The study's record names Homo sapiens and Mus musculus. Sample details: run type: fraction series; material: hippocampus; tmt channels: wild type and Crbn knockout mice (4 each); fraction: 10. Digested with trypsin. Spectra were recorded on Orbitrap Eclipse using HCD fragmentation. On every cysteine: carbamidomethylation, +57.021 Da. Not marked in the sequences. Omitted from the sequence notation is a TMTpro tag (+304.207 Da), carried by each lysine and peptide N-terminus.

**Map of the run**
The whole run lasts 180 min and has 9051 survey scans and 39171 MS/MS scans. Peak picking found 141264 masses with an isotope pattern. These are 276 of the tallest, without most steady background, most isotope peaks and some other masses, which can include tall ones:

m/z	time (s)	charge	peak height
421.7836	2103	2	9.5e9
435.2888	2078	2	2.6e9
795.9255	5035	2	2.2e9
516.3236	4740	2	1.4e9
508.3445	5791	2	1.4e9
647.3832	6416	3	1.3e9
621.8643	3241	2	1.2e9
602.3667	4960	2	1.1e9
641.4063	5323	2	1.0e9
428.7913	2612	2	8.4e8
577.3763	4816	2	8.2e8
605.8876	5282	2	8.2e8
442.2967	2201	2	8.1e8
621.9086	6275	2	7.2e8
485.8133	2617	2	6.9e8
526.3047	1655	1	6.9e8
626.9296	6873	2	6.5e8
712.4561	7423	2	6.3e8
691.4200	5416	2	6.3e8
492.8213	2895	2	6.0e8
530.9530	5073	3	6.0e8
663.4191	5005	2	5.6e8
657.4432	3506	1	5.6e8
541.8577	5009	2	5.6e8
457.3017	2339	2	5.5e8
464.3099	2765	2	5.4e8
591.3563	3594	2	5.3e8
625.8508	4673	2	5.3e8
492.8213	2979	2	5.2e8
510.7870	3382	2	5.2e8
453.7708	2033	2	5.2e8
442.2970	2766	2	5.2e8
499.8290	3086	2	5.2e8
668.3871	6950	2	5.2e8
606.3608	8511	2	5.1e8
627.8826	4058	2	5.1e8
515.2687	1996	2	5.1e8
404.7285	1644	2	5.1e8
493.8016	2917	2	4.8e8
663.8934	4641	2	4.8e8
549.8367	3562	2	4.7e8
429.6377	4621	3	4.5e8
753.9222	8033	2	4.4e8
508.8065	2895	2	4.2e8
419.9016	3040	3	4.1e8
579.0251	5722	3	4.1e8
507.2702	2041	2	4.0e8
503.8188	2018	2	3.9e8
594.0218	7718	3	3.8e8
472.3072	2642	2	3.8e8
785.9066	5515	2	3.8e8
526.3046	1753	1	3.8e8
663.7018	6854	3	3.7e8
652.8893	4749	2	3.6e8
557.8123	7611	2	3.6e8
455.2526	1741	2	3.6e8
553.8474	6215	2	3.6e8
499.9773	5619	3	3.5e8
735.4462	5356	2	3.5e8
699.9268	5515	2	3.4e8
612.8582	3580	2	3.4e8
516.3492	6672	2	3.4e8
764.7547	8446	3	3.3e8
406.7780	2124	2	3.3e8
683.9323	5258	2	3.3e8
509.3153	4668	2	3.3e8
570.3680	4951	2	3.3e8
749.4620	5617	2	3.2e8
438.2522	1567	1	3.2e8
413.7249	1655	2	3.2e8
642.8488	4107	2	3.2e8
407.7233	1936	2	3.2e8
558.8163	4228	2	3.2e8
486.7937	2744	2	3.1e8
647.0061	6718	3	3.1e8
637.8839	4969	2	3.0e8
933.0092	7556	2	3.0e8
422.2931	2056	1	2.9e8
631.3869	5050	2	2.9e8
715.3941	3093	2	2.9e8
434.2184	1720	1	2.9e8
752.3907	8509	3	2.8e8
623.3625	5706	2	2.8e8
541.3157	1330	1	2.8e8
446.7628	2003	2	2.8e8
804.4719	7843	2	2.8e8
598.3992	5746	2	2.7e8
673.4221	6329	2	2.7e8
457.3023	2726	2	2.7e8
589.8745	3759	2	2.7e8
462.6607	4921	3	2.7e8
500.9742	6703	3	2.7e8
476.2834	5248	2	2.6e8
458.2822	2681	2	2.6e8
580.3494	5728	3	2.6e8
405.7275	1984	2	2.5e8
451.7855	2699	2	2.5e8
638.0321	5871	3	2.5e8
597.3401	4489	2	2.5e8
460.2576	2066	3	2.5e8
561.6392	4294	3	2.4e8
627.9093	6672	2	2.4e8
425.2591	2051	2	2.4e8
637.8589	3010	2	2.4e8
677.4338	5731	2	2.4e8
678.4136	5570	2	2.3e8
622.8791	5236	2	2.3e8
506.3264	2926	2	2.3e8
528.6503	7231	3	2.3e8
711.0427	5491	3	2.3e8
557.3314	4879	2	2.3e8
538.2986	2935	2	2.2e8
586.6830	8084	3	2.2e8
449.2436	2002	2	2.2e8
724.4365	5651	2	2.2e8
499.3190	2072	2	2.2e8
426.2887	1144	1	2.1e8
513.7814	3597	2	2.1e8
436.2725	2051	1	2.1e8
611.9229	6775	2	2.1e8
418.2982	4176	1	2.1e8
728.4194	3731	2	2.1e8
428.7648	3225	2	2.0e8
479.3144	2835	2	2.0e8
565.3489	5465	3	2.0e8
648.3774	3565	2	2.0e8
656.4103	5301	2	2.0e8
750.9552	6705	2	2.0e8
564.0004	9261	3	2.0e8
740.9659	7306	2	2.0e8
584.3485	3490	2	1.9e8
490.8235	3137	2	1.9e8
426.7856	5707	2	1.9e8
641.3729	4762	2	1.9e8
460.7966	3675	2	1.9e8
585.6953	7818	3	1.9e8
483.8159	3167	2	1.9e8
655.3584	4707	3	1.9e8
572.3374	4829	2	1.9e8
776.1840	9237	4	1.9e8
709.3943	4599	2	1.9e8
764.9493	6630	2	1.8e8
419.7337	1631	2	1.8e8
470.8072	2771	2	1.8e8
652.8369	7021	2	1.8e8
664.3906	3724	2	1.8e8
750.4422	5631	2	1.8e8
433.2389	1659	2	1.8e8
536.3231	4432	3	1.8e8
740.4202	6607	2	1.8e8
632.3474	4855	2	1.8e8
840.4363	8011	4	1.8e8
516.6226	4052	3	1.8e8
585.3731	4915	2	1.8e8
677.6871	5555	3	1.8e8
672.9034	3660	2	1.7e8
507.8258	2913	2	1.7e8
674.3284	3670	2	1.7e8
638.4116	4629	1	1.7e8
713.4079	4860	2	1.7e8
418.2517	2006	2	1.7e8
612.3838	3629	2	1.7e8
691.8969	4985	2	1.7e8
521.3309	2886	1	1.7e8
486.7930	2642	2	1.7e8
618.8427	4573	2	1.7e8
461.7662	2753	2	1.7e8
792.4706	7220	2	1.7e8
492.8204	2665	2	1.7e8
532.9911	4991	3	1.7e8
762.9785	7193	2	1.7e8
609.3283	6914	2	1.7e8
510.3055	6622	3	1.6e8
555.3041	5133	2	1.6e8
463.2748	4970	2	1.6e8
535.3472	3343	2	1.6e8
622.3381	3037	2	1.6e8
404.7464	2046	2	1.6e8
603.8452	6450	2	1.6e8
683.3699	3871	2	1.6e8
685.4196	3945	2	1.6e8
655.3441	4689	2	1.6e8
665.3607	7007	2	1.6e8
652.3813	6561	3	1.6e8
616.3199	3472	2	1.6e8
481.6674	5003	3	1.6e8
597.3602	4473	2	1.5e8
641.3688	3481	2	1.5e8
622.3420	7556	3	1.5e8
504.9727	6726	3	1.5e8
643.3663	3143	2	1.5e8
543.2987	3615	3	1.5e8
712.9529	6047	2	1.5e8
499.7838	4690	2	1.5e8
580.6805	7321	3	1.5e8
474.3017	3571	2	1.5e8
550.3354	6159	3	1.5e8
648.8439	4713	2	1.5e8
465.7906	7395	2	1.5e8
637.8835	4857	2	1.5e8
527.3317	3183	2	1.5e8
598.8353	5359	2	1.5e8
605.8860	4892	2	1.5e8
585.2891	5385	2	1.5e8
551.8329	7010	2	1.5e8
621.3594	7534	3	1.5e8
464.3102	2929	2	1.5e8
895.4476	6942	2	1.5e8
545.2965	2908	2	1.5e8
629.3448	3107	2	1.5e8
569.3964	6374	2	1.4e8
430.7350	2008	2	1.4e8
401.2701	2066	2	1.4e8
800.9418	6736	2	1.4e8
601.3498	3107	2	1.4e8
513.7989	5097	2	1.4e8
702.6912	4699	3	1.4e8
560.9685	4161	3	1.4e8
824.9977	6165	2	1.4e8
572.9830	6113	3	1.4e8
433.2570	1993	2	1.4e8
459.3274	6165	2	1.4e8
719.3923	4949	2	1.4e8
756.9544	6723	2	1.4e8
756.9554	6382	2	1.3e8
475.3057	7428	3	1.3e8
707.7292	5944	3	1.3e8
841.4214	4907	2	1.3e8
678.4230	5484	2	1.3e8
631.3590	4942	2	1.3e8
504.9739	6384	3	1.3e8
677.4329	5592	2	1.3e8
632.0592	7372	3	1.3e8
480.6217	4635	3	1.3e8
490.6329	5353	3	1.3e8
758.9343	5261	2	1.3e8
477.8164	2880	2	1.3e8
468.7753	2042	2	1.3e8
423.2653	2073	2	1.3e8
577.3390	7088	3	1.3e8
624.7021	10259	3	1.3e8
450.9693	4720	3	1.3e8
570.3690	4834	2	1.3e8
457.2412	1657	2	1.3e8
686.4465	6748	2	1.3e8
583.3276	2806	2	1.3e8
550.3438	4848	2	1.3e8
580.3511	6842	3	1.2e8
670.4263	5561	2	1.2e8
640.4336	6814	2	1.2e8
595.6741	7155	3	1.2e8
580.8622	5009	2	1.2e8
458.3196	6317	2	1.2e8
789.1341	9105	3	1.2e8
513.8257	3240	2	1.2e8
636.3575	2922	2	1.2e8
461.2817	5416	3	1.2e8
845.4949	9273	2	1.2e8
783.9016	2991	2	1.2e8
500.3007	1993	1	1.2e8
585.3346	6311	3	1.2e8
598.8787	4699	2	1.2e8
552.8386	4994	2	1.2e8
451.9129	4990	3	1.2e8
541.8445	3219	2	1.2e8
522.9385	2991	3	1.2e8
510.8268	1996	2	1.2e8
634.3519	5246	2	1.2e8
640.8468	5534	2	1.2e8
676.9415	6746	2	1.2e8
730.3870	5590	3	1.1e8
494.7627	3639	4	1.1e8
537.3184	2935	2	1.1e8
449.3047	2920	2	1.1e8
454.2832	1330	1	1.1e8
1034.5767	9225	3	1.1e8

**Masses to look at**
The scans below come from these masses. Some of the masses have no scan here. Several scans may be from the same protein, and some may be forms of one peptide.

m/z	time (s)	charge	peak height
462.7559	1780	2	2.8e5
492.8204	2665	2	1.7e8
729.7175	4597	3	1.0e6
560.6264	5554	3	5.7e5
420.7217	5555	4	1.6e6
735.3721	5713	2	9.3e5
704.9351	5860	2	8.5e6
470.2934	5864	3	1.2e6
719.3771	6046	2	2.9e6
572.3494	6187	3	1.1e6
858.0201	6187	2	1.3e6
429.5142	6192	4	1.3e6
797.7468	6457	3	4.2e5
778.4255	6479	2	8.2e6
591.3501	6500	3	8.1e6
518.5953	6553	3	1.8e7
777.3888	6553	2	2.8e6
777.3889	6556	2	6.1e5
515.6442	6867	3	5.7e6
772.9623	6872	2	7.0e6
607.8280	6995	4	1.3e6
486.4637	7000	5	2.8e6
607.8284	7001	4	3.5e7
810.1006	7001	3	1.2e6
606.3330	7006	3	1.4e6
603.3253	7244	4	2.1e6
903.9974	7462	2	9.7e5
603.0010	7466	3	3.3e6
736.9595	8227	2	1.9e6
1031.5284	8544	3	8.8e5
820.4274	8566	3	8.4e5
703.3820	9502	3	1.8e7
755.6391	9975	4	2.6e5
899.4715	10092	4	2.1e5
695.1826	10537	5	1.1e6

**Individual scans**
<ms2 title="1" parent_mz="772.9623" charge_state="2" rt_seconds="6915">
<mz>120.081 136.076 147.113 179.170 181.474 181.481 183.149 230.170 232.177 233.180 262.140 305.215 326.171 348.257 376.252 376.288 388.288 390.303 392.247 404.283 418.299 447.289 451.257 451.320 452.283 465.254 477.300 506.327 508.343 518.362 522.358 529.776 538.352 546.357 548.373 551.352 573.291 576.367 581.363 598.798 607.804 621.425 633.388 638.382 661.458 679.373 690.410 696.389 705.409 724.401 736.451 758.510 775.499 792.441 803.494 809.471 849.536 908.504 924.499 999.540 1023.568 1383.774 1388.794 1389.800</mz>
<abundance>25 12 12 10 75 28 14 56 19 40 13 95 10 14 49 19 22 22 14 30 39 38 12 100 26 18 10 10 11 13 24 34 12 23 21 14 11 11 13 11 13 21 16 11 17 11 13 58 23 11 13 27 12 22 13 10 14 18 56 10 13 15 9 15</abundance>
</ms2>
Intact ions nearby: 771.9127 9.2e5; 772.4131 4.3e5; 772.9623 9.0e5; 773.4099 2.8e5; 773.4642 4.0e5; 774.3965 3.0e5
Matches:
* LYDIDVAK (99%)
Fragment ions:
mz,ion
136.076,imm(Y)
305.215,cleaved tag
390.303,a1
418.299,b1
451.320,y1
522.358,y2
581.363,b2
621.425,y3
696.389,b3
736.451,y4
809.471,b4
849.536,y5
924.499,b5
1023.568,b6

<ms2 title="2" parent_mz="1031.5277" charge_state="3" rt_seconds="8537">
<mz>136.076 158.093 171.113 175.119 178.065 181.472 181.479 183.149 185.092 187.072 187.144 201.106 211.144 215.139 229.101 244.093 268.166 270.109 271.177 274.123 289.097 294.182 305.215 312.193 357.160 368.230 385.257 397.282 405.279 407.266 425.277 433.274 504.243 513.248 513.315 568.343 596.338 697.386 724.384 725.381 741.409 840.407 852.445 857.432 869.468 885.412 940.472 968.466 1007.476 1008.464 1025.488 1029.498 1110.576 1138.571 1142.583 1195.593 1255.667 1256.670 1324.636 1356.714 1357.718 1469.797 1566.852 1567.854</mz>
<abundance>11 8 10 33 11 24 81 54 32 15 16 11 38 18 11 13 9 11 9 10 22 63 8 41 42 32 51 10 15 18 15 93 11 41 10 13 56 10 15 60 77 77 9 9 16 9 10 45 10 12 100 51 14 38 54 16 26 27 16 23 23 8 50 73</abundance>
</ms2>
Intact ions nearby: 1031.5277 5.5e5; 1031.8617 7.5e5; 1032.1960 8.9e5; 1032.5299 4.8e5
Matches:
* QYEDQGLGETTPLTIICQPMQPLR (99%)
Fragment ions:
mz,ion
136.076,imm(Y)
158.093,y1-NH3
171.113,internal-GL
175.119,y1
183.149,internal-PL-CO
187.072,internal-GE
187.144,internal-LT-CO
201.106,internal-PM-CO
211.144,internal-PL
215.139,internal-LT
229.101,internal-PM
244.093,internal-DQ
271.177,y2-NH3
274.123,internal-IC
289.097,internal-CQ
294.182,internal-TPL-H2O
305.215,cleaved tag
312.193,internal-TPL
357.160,internal-QPM
368.230,y3-NH3
385.257,y3
405.279,a1
425.277,internal-PLTI
433.274,b1
513.315,y4
568.343,a2
596.338,b2
697.386,a3
724.384,y6-NH3
725.381,b3
741.409,y6
840.407,b4
852.445,y7-NH3
869.468,y7
940.472,a5
968.466,b5
1007.476,b6-H2O
1008.464,b6-NH3
1025.488,b6
1029.498,y8
1110.576,a7
1138.571,b7
1142.583,y9
1195.593,b8
1255.667,y10
1256.670,y10 isotope
1324.636,b9
1356.714,y11
1357.718,y11 isotope
1469.797,y12
1566.852,y13
1567.854,y13 isotope

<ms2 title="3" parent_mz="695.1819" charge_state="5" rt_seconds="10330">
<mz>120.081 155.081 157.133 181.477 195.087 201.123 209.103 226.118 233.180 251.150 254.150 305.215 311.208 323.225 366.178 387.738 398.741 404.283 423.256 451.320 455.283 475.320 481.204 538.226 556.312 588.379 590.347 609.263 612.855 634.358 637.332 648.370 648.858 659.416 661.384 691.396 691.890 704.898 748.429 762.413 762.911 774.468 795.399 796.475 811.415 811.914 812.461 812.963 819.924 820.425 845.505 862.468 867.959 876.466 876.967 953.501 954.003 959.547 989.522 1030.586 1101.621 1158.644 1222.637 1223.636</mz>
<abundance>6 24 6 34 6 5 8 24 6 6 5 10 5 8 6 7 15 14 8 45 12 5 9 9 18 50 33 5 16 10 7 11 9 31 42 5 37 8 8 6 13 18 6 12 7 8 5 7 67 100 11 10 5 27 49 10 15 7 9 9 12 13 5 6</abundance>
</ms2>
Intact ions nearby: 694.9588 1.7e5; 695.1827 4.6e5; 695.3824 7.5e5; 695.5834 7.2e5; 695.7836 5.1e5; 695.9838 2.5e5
Matches:
* VADALANAAGHLDDLPGALSALSDLHAHK (99%)
Fragment ions:
mz,ion
155.081,internal-PG
195.087,internal-GH
201.123,internal-LS
209.103,internal-HA
226.118,internal-PGA
251.150,internal-HL
305.215,cleaved tag
366.178,internal-HLD
398.741,y4++
404.283,b1
451.320,y1
455.283,y5++
475.320,b2
481.204,internal-HLDD
556.312,y7++
588.379,y2
590.347,b3
612.855,y8++
648.370,y9++
659.416,y3
661.384,b4
691.890,y10++
704.898,b12++
748.429,y11++
762.413,b13++
774.468,b5
796.475,y4
811.415,b14-NH3++
811.914,b14-NH3++ isotope
812.461,y13++
812.963,y13++ isotope
819.924,b14++
820.425,b14++ isotope
845.505,b6
867.959,b15-NH3++
876.466,b15++
876.967,b15++ isotope
953.501,b17++
954.003,b17++ isotope
959.547,b7
1030.586,b8
1101.621,b9
1158.644,b10

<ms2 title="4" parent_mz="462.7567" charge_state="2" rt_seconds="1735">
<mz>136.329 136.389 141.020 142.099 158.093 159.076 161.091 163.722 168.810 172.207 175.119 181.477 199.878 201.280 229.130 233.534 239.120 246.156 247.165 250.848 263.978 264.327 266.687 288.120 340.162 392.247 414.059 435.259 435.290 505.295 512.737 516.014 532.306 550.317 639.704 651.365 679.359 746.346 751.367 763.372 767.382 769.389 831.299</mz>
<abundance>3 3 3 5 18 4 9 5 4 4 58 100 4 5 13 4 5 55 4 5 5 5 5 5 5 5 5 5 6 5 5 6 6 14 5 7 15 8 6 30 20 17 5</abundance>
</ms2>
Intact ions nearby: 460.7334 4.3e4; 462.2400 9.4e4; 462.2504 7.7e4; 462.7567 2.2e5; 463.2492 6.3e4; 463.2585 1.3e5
Matches: no reliable match

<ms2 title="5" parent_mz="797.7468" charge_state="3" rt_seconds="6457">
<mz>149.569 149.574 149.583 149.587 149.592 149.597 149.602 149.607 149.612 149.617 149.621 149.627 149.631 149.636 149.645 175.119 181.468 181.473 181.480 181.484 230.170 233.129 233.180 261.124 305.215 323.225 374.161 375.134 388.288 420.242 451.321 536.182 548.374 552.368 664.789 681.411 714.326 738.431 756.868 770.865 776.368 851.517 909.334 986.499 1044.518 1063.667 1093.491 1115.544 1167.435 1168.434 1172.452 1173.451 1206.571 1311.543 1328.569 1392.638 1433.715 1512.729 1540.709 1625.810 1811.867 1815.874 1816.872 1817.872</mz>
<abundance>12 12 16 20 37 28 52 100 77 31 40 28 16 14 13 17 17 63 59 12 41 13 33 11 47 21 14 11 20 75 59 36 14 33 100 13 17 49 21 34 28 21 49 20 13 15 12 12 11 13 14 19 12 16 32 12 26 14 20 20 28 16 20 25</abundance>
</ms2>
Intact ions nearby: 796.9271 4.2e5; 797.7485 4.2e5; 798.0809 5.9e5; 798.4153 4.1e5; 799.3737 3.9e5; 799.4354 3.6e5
Matches:
* N[Deamidated]GCRPYCDVLIGETK (99%)
Fragment ions:
mz,ion
305.215,cleaved tag
374.161,internal-GCR
375.134,internal-CDV
420.242,b1
451.321,y1
536.182,internal-PYCD
552.368,y2
664.789,b8++
681.411,y3
714.326,b9++
738.431,y4
770.865,b10++
776.368,b4-NH3
851.517,y5
986.499,y14++
1063.667,y7
1311.543,b8-NH3
1328.569,b8
1512.729,a10
1540.709,b10

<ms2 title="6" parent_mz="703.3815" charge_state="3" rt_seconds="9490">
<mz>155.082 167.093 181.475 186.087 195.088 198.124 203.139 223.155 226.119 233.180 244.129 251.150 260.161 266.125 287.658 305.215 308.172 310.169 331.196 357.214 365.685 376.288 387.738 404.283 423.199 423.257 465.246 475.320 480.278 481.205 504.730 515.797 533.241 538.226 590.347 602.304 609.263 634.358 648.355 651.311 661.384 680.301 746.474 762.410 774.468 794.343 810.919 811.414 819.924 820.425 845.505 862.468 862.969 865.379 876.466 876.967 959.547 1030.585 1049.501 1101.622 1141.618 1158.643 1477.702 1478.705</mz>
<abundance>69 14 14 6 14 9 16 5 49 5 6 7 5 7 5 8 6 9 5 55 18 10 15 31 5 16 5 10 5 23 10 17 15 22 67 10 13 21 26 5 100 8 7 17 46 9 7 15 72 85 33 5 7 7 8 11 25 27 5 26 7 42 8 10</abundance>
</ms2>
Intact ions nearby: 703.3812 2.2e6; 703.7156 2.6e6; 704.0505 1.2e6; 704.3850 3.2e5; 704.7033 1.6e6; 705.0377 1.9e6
Compared with scan 3, the neutral mass is about 1363.75 Da lighter. Shared peaks include scan 3's b6, b7, b8, b9, b10, b13++, b14++ and b15++.
Matches:
* VADALANAAGHLDDLPGAL (99%)
Fragment ions:
mz,ion
155.082,internal-PG
167.093,internal-GH-CO
186.087,internal-AN
195.088,internal-GH
203.139,y2
223.155,internal-HL-CO
226.119,internal-PGA
251.150,internal-HL
260.161,y3
266.125,internal-AGH
305.215,cleaved tag
308.172,internal-GHL
357.214,y4
376.288,a1
404.283,b1
423.199,internal-GHLD
475.320,b2
481.205,internal-HLDD
590.347,b3
648.355,b11++
661.384,b4
746.474,a5
762.410,b13++
774.468,b5
810.919,b14-H2O++
811.414,b14-NH3++
819.924,b14++
820.425,b14++ isotope
845.505,b6
876.466,b15++
876.967,b15++ isotope
959.547,b7
1030.585,b8
1101.622,b9
1141.618,b10-NH3
1158.643,b10

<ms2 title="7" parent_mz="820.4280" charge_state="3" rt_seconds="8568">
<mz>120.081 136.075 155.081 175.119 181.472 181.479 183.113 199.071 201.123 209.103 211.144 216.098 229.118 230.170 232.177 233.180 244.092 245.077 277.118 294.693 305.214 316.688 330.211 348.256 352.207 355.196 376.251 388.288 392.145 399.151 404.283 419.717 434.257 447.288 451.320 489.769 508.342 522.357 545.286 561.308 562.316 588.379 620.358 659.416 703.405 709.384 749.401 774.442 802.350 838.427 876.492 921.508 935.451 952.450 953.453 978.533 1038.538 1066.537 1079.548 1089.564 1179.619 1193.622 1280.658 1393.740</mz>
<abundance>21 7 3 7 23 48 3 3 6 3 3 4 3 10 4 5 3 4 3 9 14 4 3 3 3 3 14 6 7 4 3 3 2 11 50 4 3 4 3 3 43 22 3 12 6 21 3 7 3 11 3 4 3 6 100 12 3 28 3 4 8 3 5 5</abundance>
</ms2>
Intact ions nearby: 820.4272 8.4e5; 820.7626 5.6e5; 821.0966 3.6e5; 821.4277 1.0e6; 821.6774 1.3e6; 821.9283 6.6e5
Matches:
* AADFEDLLSSQGFN[Deamidated]AHK (99%)
Fragment ions:
mz,ion
120.081,imm(F)
183.113,internal-LS-H2O
201.123,internal-LS
209.103,internal-AH
216.098,internal-SQ
229.118,internal-DL
245.077,internal-ED
277.118,internal-FE
294.693,y2++
305.214,cleaved tag
330.211,y3++
348.256,a1
376.251,b1
392.145,internal-DFE
447.288,b2
451.320,y1
489.769,y6++
545.286,y7-NH3++
562.316,b3
588.379,y2
659.416,y3
709.384,b4
774.442,y4
838.427,b5
921.508,y5
935.451,b6-H2O
953.453,b6
978.533,y6
1038.538,a7
1066.537,b7
1089.564,y7-NH3
1179.619,b8
1193.622,y8
1280.658,y9
1393.740,y10

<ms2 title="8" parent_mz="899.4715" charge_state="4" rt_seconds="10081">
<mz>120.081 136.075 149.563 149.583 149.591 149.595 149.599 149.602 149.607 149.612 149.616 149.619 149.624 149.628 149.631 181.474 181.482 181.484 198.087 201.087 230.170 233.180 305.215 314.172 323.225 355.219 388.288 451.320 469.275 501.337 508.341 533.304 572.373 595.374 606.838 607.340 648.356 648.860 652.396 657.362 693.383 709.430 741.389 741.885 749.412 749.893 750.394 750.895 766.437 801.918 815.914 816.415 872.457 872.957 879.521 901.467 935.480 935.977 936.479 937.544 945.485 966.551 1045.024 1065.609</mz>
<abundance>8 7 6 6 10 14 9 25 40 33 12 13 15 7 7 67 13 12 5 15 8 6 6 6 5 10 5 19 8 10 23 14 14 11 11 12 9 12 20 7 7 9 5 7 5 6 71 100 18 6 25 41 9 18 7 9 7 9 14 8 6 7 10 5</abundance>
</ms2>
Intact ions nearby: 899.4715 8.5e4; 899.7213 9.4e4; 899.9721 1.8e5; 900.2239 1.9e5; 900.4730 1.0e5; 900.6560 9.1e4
Matches:
* PVAHIDQFTADMLGSAELAEEVSLNGSGK (99%)
Fragment ions:
mz,ion
120.081,imm(F)
305.215,cleaved tag
314.172,internal-AEL
355.219,b4++
451.320,y1
469.275,b6++
501.337,b2
508.341,y2
533.304,b7++
572.373,b3
595.374,y3
606.838,b8++
607.340,b8++ isotope
648.356,b9-H2O++
648.860,b9-H2O++ isotope
652.396,y4
657.362,b9++
709.430,b4
741.389,b11-H2O++
741.885,b11-NH3++
749.412,y5-NH3
750.394,b11++
750.895,b11++ isotope
766.437,y5
815.914,b12++
816.415,b12++ isotope
872.457,b13++
872.957,b13++ isotope
879.521,y6
935.480,b15-H2O++
935.977,b15-NH3++
936.479,b15-NH3++ isotope
937.544,b6
966.551,y7
1065.609,b7

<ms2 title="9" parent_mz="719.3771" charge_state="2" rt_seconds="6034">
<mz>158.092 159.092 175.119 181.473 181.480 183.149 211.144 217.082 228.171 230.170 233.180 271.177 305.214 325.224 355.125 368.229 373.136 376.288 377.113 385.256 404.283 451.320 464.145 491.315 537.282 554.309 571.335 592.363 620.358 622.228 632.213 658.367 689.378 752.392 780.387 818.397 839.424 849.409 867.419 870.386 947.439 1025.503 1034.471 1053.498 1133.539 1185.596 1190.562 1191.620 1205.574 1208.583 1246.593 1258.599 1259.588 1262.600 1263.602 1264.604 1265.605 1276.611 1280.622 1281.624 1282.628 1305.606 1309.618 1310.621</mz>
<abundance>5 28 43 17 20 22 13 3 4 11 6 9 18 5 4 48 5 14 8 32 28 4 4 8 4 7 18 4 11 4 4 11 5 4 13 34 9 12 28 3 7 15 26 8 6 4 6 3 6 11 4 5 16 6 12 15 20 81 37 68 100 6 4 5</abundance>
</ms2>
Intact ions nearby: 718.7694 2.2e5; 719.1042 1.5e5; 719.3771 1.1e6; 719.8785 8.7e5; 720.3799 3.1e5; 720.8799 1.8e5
Matches:
* VSECSWPIR (99%)
Fragment ions:
mz,ion
158.092,y1-NH3
159.092,imm(W)
175.119,y1
271.177,y2-NH3
305.214,cleaved tag
368.229,y3-NH3
376.288,a1
377.113,internal-SEC
385.256,y3
404.283,b1
464.145,internal-SECS
491.315,b2
554.309,y4-NH3
571.335,y4
592.363,a3
620.358,b3
658.367,y5
752.392,a4
780.387,b4
818.397,y6
839.424,a5
849.409,b5-H2O
867.419,b5
947.439,y7
1025.503,a6
1034.471,y8
1053.498,b6

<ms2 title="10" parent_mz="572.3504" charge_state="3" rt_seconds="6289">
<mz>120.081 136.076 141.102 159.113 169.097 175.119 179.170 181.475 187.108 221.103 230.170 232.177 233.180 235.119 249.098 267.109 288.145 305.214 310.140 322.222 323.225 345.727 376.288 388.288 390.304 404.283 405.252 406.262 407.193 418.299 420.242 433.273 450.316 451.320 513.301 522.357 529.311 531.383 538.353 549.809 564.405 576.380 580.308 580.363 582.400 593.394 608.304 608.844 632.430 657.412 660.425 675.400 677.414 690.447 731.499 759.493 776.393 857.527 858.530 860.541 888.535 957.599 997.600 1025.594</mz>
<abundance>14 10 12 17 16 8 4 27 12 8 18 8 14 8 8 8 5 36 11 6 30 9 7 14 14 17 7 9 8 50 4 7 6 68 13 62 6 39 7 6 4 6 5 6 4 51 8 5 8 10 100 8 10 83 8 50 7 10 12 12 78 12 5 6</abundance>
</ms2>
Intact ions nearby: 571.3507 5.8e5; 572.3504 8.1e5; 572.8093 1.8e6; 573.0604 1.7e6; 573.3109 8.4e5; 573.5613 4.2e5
Matches:
* LLEVEHPAAK (99%)
Fragment ions:
mz,ion
141.102,internal-PA-CO
169.097,internal-PA
235.119,internal-HP
249.098,internal-EH-H2O
267.109,internal-EH
305.214,cleaved tag
345.727,y4++
390.304,a1
418.299,b1
451.320,y1
513.301,b6++
522.357,y2
531.383,b2
593.394,y3
632.430,a3
660.425,b3
690.447,y4
731.499,a4
759.493,b4
860.541,a5
888.535,b5
997.600,a6
1025.594,b6

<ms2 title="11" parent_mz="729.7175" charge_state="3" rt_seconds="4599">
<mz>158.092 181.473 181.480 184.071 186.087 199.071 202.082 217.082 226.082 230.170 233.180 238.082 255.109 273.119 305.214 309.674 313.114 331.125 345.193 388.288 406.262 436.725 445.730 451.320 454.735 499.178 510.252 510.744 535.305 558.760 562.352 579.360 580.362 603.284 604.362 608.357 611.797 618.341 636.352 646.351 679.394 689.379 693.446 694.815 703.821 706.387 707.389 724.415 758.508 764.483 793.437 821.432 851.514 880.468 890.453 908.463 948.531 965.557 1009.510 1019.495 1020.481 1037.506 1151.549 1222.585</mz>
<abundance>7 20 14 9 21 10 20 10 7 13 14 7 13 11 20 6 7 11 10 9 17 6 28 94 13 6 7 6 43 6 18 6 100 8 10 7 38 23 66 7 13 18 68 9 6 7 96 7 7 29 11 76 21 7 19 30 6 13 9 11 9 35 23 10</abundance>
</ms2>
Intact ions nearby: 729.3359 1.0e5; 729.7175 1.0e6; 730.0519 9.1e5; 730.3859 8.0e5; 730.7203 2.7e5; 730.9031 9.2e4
Matches:
* TETANSENANSALEK (99%)
Fragment ions:
mz,ion
158.092,internal-AN-CO
184.071,internal-NS-H2O
186.087,internal-AN
199.071,internal-SE-H2O
202.082,internal-NS
217.082,internal-SE
255.109,internal-ANS-H2O
273.119,internal-ANS
305.214,cleaved tag
313.114,internal-NSE-H2O
331.125,internal-NSE
406.262,b1
451.320,y1
535.305,b2
562.352,y2-H2O
580.362,y2
608.357,a3
618.341,b3-H2O
636.352,b3
679.394,a4
689.379,b4-H2O
693.446,y3
707.389,b4
764.483,y4
793.437,a5
821.432,b5
851.514,y5
880.468,a6
890.453,b6-H2O
908.463,b6
948.531,y6-NH3
965.557,y6
1009.510,a7
1019.495,b7-H2O
1020.481,b7-NH3
1037.506,b7
1151.549,b8
1222.585,b9

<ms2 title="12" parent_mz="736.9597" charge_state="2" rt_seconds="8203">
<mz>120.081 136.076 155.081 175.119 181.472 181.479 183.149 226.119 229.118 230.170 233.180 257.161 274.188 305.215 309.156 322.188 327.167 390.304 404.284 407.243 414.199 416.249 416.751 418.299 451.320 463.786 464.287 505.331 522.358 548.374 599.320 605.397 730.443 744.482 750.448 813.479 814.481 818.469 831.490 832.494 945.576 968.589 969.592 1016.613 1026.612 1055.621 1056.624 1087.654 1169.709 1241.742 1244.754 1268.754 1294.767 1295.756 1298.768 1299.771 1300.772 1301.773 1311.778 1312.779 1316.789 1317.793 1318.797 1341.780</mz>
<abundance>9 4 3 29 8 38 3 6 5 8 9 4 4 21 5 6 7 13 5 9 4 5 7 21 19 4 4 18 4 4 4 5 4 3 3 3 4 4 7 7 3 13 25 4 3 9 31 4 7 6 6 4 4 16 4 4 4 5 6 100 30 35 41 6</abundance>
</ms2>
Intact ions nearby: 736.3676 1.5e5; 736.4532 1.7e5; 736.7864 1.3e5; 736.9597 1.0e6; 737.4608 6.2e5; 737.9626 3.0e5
Matches:
* LSPQTLAAIVR (99%)
Fragment ions:
mz,ion
175.119,y1
257.161,y2-NH3
274.188,y2
305.215,cleaved tag
390.304,a1
418.299,b1
505.331,b2
730.443,b4
813.479,b5-H2O
831.490,b5
832.494,b5 isotope
968.589,y9
1055.621,y10

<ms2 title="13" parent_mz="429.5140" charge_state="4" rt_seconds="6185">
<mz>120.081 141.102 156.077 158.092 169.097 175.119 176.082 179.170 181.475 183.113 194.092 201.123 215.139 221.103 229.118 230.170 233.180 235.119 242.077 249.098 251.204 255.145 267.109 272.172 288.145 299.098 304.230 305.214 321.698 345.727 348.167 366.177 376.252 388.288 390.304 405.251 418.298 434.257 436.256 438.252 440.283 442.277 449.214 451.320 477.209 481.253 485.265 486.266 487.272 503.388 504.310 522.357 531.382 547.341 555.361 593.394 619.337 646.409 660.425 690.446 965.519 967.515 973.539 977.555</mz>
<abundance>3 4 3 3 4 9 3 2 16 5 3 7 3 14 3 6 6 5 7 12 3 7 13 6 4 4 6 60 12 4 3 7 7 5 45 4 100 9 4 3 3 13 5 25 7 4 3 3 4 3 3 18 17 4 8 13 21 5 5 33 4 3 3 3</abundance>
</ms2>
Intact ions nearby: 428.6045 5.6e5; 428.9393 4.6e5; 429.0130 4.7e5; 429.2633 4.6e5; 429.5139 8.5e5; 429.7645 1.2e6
The same neutral mass as scan 10, at another charge, but 2 min earlier. The peaks in common include that scan's b1, b2, b3, y1, y2, y3, y4 and y4++.
Matches:
* LLEVEHPAAK (99%)
Fragment ions:
mz,ion
141.102,internal-PA-CO
169.097,internal-PA
201.123,internal-EV-CO
229.118,internal-EV
235.119,internal-HP
249.098,internal-EH-H2O
267.109,internal-EH
305.214,cleaved tag
345.727,y4++
348.167,internal-VEH-H2O
366.177,internal-VEH
390.304,a1
418.298,b1
451.320,y1
503.388,a2
522.357,y2
531.382,b2
593.394,y3
660.425,b3
690.446,y4

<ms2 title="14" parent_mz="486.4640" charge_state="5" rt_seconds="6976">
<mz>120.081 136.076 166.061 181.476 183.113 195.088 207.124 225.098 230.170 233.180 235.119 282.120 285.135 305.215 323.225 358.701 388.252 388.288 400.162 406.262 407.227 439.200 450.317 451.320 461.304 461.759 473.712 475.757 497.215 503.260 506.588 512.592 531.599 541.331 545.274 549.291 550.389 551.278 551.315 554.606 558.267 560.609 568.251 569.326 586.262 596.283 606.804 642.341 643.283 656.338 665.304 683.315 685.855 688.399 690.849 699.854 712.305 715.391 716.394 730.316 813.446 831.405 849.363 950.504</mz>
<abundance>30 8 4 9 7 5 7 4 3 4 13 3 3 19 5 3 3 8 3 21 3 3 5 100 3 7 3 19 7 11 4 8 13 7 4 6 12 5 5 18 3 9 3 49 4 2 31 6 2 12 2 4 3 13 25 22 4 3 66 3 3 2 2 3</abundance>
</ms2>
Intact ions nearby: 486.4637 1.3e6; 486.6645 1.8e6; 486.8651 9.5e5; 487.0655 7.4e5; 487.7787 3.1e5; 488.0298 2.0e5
Matches:
* TYFPHFDVSHGSAQVK (99%)
Fragment ions:
mz,ion
120.081,imm(F)
136.076,imm(Y)
195.088,internal-HG
207.124,internal-PH-CO
225.098,internal-SH
235.119,internal-PH
282.120,internal-SHG
285.135,internal-HF
305.215,cleaved tag
400.162,internal-HFD
406.262,b1
451.320,y1
475.757,b5++
497.215,internal-PHFD
512.592,b10+++
531.599,b11+++
541.331,a2
549.291,b6++
550.389,y2
551.315,b2-H2O
560.609,b12+++
569.326,b2
596.283,internal-PHFDV
606.804,b7++
656.338,b8++
683.315,internal-PHFDVS
688.399,a3
690.849,b9-H2O++
699.854,b9++
716.394,b3
813.446,b4
831.405,b12-H2O++
950.504,b5

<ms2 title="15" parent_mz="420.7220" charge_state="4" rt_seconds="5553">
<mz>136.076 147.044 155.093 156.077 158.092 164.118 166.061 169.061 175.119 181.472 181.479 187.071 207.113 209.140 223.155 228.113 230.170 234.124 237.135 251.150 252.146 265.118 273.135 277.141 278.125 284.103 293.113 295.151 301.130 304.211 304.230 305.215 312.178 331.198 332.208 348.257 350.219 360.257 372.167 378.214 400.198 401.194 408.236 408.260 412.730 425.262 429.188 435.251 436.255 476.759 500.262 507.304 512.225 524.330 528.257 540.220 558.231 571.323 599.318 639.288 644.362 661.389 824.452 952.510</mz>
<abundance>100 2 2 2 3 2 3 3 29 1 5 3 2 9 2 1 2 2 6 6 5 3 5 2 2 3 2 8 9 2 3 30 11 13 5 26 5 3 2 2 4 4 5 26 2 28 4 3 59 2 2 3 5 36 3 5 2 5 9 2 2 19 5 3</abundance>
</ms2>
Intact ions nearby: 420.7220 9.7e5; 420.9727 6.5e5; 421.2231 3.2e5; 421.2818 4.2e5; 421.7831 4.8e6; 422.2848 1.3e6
Matches:
* MYEGAYHVLHR (99%)
Fragment ions:
mz,ion
136.076,imm(Y)
158.092,y1-NH3
169.061,internal-EG-H2O
175.119,y1
187.071,internal-EG
209.140,internal-HV-CO
223.155,internal-LH-CO
237.135,internal-HV
251.150,internal-LH
265.118,internal-YE-CO
273.135,internal-YH-CO
293.113,internal-YE
295.151,y2-NH3
301.130,internal-YH
305.215,cleaved tag
312.178,y2
331.198,y5++
350.219,internal-HVL
372.167,internal-AYH
400.198,internal-YHV
408.236,y3-NH3
408.260,a1
412.730,y6++
425.262,y3
429.188,internal-GAYH
436.255,b1
476.759,y8++
507.304,y4-NH3
524.330,y4
571.323,a2
599.318,b2
644.362,y5-NH3
661.389,y5
824.452,y6
952.510,y8

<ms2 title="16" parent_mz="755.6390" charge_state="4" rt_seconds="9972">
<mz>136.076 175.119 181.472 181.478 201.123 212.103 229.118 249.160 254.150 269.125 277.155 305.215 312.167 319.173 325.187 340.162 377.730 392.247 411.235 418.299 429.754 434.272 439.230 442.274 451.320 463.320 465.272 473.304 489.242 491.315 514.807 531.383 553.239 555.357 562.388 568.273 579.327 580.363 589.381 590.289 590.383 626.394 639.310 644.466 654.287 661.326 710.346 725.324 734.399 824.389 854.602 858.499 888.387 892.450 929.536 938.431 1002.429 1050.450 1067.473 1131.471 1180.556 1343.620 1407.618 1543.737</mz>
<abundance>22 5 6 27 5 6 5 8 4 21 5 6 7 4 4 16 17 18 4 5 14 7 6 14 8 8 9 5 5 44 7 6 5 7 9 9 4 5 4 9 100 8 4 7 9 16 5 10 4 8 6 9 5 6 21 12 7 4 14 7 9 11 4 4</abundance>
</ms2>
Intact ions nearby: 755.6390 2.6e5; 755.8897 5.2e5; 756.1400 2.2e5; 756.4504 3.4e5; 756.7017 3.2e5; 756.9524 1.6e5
Matches:
* SVVPGGGAVEAALSIYLENYATSM[Oxidation]GSR (99%)
Fragment ions:
mz,ion
136.076,imm(Y)
175.119,y1
201.123,internal-LS
212.103,internal-PGG
229.118,internal-VE
249.160,internal-IY-CO
254.150,internal-VPG
269.125,internal-PGGG
277.155,internal-IY
305.215,cleaved tag
319.173,y3
340.162,internal-PGGGA
392.247,b1
439.230,internal-PGGGAV
463.320,a2
473.304,b2-H2O
489.242,y5-CH4SO
491.315,b2
553.239,y5
562.388,a3
590.289,y6-CH4SO
590.383,b3
654.287,y6
661.326,y7-CH4SO
725.324,y7
824.389,y8-CH4SO
858.499,b7
888.387,y8
929.536,b8
938.431,y9-CH4SO
1002.429,y9
1067.473,y10-CH4SO
1131.471,y10
1180.556,y11-CH4SO
1343.620,y12-CH4SO
1407.618,y12
1543.737,y14-CH4SO

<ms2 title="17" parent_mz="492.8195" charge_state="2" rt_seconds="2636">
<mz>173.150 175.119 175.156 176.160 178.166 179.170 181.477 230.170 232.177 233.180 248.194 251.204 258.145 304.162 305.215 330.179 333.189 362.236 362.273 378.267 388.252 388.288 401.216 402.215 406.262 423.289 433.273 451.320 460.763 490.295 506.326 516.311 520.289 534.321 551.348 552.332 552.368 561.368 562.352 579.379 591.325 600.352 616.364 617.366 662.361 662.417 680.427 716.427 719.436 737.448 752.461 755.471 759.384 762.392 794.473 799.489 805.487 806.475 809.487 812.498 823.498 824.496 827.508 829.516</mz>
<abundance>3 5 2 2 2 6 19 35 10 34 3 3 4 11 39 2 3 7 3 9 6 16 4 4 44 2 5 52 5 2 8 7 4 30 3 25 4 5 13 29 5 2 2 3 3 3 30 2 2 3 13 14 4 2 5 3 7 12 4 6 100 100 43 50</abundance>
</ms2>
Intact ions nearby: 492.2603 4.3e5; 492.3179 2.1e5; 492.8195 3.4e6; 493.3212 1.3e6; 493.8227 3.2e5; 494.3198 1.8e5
Matches: unknown

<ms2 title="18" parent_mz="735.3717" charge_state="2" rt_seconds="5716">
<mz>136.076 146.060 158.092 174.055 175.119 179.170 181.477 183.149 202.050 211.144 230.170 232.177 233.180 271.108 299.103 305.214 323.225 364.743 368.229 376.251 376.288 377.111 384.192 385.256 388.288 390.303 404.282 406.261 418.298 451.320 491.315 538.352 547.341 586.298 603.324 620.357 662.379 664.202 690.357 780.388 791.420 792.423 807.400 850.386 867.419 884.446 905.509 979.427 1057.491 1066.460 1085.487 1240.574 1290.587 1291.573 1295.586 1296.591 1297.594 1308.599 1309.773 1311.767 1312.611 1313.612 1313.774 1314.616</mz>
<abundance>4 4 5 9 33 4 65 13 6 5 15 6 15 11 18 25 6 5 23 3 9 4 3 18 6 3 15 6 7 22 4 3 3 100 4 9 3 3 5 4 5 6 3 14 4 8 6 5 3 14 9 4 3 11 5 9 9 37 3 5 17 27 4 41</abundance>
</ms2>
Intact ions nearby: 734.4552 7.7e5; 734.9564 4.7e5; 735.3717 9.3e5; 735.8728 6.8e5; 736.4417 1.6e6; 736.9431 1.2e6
Compared with scan 9, this peptide measures about 31.99 Da heavier. The peaks in common include scan 9's b1, b2, b3, b4, b5, y1 and y3. Moved by the same mass: scan 9's b6 to 1085.487, y4 to 603.324, y5 to 690.357, y6 to 850.386, y7 to 979.427.
Matches:
* VSECSW[Dioxidation]PIR (90%)
Fragment ions:
mz,ion
158.092,y1-NH3
175.119,y1
305.214,cleaved tag
368.229,y3-NH3
376.288,a1
377.111,internal-SEC
385.256,y3
404.282,b1
491.315,b2
586.298,y4-NH3
603.324,y4
620.357,b3
690.357,y5
780.388,b4
850.386,y6
867.419,b5
979.427,y7
1057.491,a6
1066.460,y8
1085.487,b6

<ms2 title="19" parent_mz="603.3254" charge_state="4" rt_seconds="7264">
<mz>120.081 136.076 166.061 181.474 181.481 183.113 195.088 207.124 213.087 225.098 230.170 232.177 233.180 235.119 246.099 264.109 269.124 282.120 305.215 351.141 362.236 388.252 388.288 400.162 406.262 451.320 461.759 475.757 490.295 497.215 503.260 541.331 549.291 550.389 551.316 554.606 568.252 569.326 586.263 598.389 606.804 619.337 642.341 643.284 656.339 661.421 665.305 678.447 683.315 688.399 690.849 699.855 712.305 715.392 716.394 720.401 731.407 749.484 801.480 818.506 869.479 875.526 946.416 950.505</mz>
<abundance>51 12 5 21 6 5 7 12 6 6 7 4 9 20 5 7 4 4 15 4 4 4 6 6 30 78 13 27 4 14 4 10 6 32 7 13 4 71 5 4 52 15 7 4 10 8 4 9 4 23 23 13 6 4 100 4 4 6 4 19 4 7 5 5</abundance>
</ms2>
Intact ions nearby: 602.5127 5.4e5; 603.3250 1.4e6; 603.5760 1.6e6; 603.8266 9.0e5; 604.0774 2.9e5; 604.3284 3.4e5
Relative to scan 14, the neutral mass is about 18.01 Da lighter. Recurring here: that scan's b5, b5++, b6++, b7++, b8++, b9++, y1 and y2. Shifted by that mass, divided by the ion's charge: scan 14's b12+++ to 554.606.
Matches:
* TYFPHFDVSHGS[Dehydrated]AQVK (90%)
Fragment ions:
mz,ion
120.081,imm(F)
136.076,imm(Y)
195.088,internal-HG
207.124,internal-PH-CO
225.098,internal-SH
235.119,internal-PH
246.099,internal-HGS[Dehydrated]-H2O
264.109,internal-HGS[Dehydrated]
269.124,internal-S[Dehydrated]AQ
282.120,internal-SHG
305.215,cleaved tag
351.141,internal-SHGS[Dehydrated]
400.162,internal-HFD
406.262,b1
451.320,y1
475.757,b5++
497.215,internal-PHFD
541.331,a2
549.291,b6++
550.389,y2
551.316,b2-H2O
554.606,b12+++
569.326,b2
606.804,b7++
656.339,b8++
661.421,y3-NH3
678.447,y3
683.315,internal-PHFDVS
688.399,a3
690.849,b9-H2O++
699.855,b9++
716.394,b3
749.484,y4
801.480,y5-NH3
818.506,y5
875.526,y6
950.505,b5

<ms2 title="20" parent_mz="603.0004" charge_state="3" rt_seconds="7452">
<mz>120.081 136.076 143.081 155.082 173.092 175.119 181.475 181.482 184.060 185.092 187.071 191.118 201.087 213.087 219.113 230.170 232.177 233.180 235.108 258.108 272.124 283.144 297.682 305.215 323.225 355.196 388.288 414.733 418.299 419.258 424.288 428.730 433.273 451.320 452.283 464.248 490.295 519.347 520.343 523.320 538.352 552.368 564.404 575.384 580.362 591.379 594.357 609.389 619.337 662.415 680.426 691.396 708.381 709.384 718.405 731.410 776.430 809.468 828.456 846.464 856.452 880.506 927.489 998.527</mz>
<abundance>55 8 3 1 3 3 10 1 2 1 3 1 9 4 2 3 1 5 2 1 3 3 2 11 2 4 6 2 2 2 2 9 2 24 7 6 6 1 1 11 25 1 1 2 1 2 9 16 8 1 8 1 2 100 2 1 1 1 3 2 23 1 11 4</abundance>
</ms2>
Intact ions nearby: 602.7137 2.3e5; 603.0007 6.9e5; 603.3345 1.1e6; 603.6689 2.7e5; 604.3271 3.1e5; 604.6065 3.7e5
Matches:
* FAADFAAEAASK (99%)
Fragment ions:
mz,ion
120.081,imm(F)
143.081,internal-AA
173.092,internal-AE-CO
187.071,internal-AD
191.118,internal-FA-CO
201.087,internal-AE
219.113,internal-FA
258.108,internal-AAD
272.124,internal-AAE
305.215,cleaved tag
424.288,a1
451.320,y1
452.283,b1
520.343,y2-H2O
523.320,b2
538.352,y2
591.379,y3-H2O
594.357,b3
609.389,y3
662.415,y4-H2O
680.426,y4
709.384,b4
809.468,y5
828.456,a5
856.452,b5
880.506,y6
927.489,b6
998.527,b7

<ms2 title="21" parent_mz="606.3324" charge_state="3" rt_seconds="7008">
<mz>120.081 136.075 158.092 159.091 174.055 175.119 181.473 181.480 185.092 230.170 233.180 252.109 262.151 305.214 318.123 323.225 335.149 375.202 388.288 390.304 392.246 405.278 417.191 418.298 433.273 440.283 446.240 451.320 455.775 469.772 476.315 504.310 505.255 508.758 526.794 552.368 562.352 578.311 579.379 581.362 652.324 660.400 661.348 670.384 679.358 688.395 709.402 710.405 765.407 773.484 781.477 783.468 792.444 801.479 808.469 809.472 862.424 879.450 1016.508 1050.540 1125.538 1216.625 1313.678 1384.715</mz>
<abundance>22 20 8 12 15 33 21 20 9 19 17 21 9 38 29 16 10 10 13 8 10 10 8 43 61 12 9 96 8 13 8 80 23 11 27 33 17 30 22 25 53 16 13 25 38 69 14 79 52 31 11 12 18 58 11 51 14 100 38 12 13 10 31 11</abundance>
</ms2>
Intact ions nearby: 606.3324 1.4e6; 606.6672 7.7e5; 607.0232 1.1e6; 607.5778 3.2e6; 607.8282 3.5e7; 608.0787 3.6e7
Matches:
* QAPSLHNLFAVCR (99%)
Fragment ions:
mz,ion
120.081,imm(F)
158.092,y1-NH3
175.119,y1
185.092,internal-PS
252.109,internal-HN
305.214,cleaved tag
318.123,y2-NH3
335.149,y2
375.202,internal-NLF
405.278,a1
417.191,y3-NH3
433.273,b1
446.240,internal-NLFA
469.772,b6++
476.315,a2
504.310,b2
505.255,y4
508.758,y8++
526.794,b7++
652.324,y5
660.400,a4
670.384,b4-H2O
688.395,b4
765.407,y6
773.484,a5
783.468,b5-H2O
801.479,b5
862.424,y7-NH3
879.450,y7
1016.508,y8
1216.625,y10
1313.678,y11
1384.715,y12

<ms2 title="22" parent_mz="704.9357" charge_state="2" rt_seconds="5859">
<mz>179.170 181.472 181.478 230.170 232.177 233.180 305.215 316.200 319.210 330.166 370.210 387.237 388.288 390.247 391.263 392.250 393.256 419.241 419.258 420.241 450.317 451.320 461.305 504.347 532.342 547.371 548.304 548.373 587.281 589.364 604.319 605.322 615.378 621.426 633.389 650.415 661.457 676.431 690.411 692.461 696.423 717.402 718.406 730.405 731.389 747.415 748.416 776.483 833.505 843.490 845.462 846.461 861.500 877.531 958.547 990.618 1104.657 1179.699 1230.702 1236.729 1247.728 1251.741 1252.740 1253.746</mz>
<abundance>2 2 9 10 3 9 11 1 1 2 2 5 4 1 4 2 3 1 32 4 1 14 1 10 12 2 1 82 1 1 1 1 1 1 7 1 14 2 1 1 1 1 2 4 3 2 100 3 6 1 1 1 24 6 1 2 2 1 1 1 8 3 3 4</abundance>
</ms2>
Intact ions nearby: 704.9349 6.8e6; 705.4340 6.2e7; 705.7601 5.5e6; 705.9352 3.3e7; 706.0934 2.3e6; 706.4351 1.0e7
Matches:
* NITDIPK (99%)
Fragment ions:
mz,ion
305.215,cleaved tag
330.166,internal-ITD
391.263,a1
419.258,b1
451.320,y1
504.347,a2
532.342,b2
548.373,y2
615.378,b3-H2O
633.389,b3
661.457,y3
696.423,prec-NH3++
730.405,b4-H2O
731.389,b4-NH3
748.416,b4
776.483,y4
833.505,a5
843.490,b5-H2O
861.500,b5
877.531,y5
958.547,b6
990.618,y6

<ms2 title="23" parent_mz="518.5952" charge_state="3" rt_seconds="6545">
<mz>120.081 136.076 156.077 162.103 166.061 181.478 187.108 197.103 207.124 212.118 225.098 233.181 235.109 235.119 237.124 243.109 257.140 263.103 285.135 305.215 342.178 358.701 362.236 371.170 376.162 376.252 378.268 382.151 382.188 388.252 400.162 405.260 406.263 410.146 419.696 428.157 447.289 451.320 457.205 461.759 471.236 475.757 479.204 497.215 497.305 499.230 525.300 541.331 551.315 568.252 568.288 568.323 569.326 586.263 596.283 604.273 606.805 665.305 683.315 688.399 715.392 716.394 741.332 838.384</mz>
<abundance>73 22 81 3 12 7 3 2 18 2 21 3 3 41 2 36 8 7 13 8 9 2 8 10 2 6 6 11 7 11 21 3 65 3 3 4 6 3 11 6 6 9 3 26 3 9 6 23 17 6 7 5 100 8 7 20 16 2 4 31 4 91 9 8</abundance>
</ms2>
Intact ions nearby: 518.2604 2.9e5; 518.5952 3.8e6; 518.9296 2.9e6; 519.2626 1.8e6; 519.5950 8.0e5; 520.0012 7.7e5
Relative to scan 14, this peptide measures about 874.52 Da lighter. The peaks in common include scan 14's b1, b2, b3, b5++ and b7++.
Matches:
* TYFPHFDVSH (99%)
Fragment ions:
mz,ion
120.081,imm(F)
136.076,imm(Y)
156.077,y1
187.108,internal-VS
207.124,internal-PH-CO
225.098,y2-H2O
235.109,internal-FD-CO
235.119,internal-PH
243.109,y2
257.140,internal-HF-CO
263.103,internal-FD
285.135,internal-HF
305.215,cleaved tag
342.178,y3
371.170,y6++
378.268,a1
382.188,internal-FPH
400.162,internal-HFD
406.263,b1
419.696,y7++
457.205,y4
475.757,b5++
497.215,internal-PHFD
499.230,internal-HFDV
541.331,a2
551.315,b2-H2O
569.326,b2
586.263,y5-H2O
596.283,internal-PHFDV
604.273,y5
606.805,b7++
683.315,internal-PHFDVS
688.399,a3
716.394,b3
741.332,y6
838.384,y7

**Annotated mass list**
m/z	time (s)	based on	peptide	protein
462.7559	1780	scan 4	not assigned	-
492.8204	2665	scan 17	not assigned	-
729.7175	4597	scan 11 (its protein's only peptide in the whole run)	TETANSENANSALEK	Bend6 (rests on one peptide)
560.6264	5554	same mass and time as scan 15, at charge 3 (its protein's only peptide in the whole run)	MYEGAYHVLHR	Mgll (rests on one peptide)
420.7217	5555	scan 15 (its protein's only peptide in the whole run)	MYEGAYHVLHR	Mgll (rests on one peptide)
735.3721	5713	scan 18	VSECSW[Dioxidation]PIR	Dnajc6
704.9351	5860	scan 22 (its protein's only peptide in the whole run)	NITDIPK	Ndufaf4 (rests on one peptide)
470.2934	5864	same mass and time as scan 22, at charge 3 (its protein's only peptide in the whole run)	NITDIPK	Ndufaf4 (rests on one peptide)
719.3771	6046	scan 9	VSECSWPIR	Dnajc6
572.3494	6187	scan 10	LLEVEHPAAK	Tcp1
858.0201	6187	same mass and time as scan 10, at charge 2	LLEVEHPAAK	Tcp1
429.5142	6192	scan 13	LLEVEHPAAK	Tcp1
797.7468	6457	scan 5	N[Deamidated]GCRPYCDVLIGETK	Dnajc6
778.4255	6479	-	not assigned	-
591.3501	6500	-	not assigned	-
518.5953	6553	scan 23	TYFPHFDVSH	Hba-a1
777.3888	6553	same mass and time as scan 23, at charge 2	TYFPHFDVSH	Hba-a1
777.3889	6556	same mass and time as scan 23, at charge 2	TYFPHFDVSH	Hba-a1
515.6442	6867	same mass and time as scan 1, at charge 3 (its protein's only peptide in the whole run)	LYDIDVAK	Rpl23a (rests on one peptide)
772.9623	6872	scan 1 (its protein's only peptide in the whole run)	LYDIDVAK	Rpl23a (rests on one peptide)
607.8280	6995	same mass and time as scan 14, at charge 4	TYFPHFDVSHGSAQVK	Hba-a1
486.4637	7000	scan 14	TYFPHFDVSHGSAQVK	Hba-a1
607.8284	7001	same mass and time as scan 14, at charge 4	TYFPHFDVSHGSAQVK	Hba-a1
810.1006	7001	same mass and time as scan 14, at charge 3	TYFPHFDVSHGSAQVK	Hba-a1
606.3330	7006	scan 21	QAPSLHNLFAVCR	Dnajc6
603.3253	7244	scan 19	TYFPHFDVSHGS[Dehydrated]AQVK	Hba-a1
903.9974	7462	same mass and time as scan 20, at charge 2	FAADFAAEAASK	Ubash3b
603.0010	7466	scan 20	FAADFAAEAASK	Ubash3b
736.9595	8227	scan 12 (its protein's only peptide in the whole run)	LSPQTLAAIVR	Gca (rests on one peptide)
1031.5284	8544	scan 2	QYEDQGLGETTPLTIICQPMQPLR	Ubash3b
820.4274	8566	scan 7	AADFEDLLSSQGFN[Deamidated]AHK	Dnajc6
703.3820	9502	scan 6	VADALANAAGHLDDLPGAL	Hba-a1
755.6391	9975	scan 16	SVVPGGGAVEAALSIYLENYATSM[Oxidation]GSR	Tcp1
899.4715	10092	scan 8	PVAHIDQFTADMLGSAELAEEVSLNGSGK	Cct4
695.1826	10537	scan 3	VADALANAAGHLDDLPGALSALSDLHAHK	Hba-a1

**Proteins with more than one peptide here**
- Scans 2 and 20: 2 peptides of Ubiquitin-associated and SH3 domain-containing protein B (Ubash3b, Q8BGG7). These scans cover residues 177-188 and 340-363 of its 638 residues.
- Scans 3, 6, 14, 19 and 23: 4 peptides of Alpha globin 1 (Hba-a1, Q91VB8). These scans cover residues 42-57 and 63-91 of its 142 residues.
- Scans 5, 7, 9, 18 and 21: 4 peptides of Auxilin (Dnajc6, Q80TZ3). These scans cover residues 150-171, 274-288 and 804-820 of its 938 residues.
- Scans 10, 13 and 16: 2 peptides of T-complex protein 1 subunit alpha (Tcp1, P11983). These scans cover residues 64-73 and 407-433 of its 556 residues.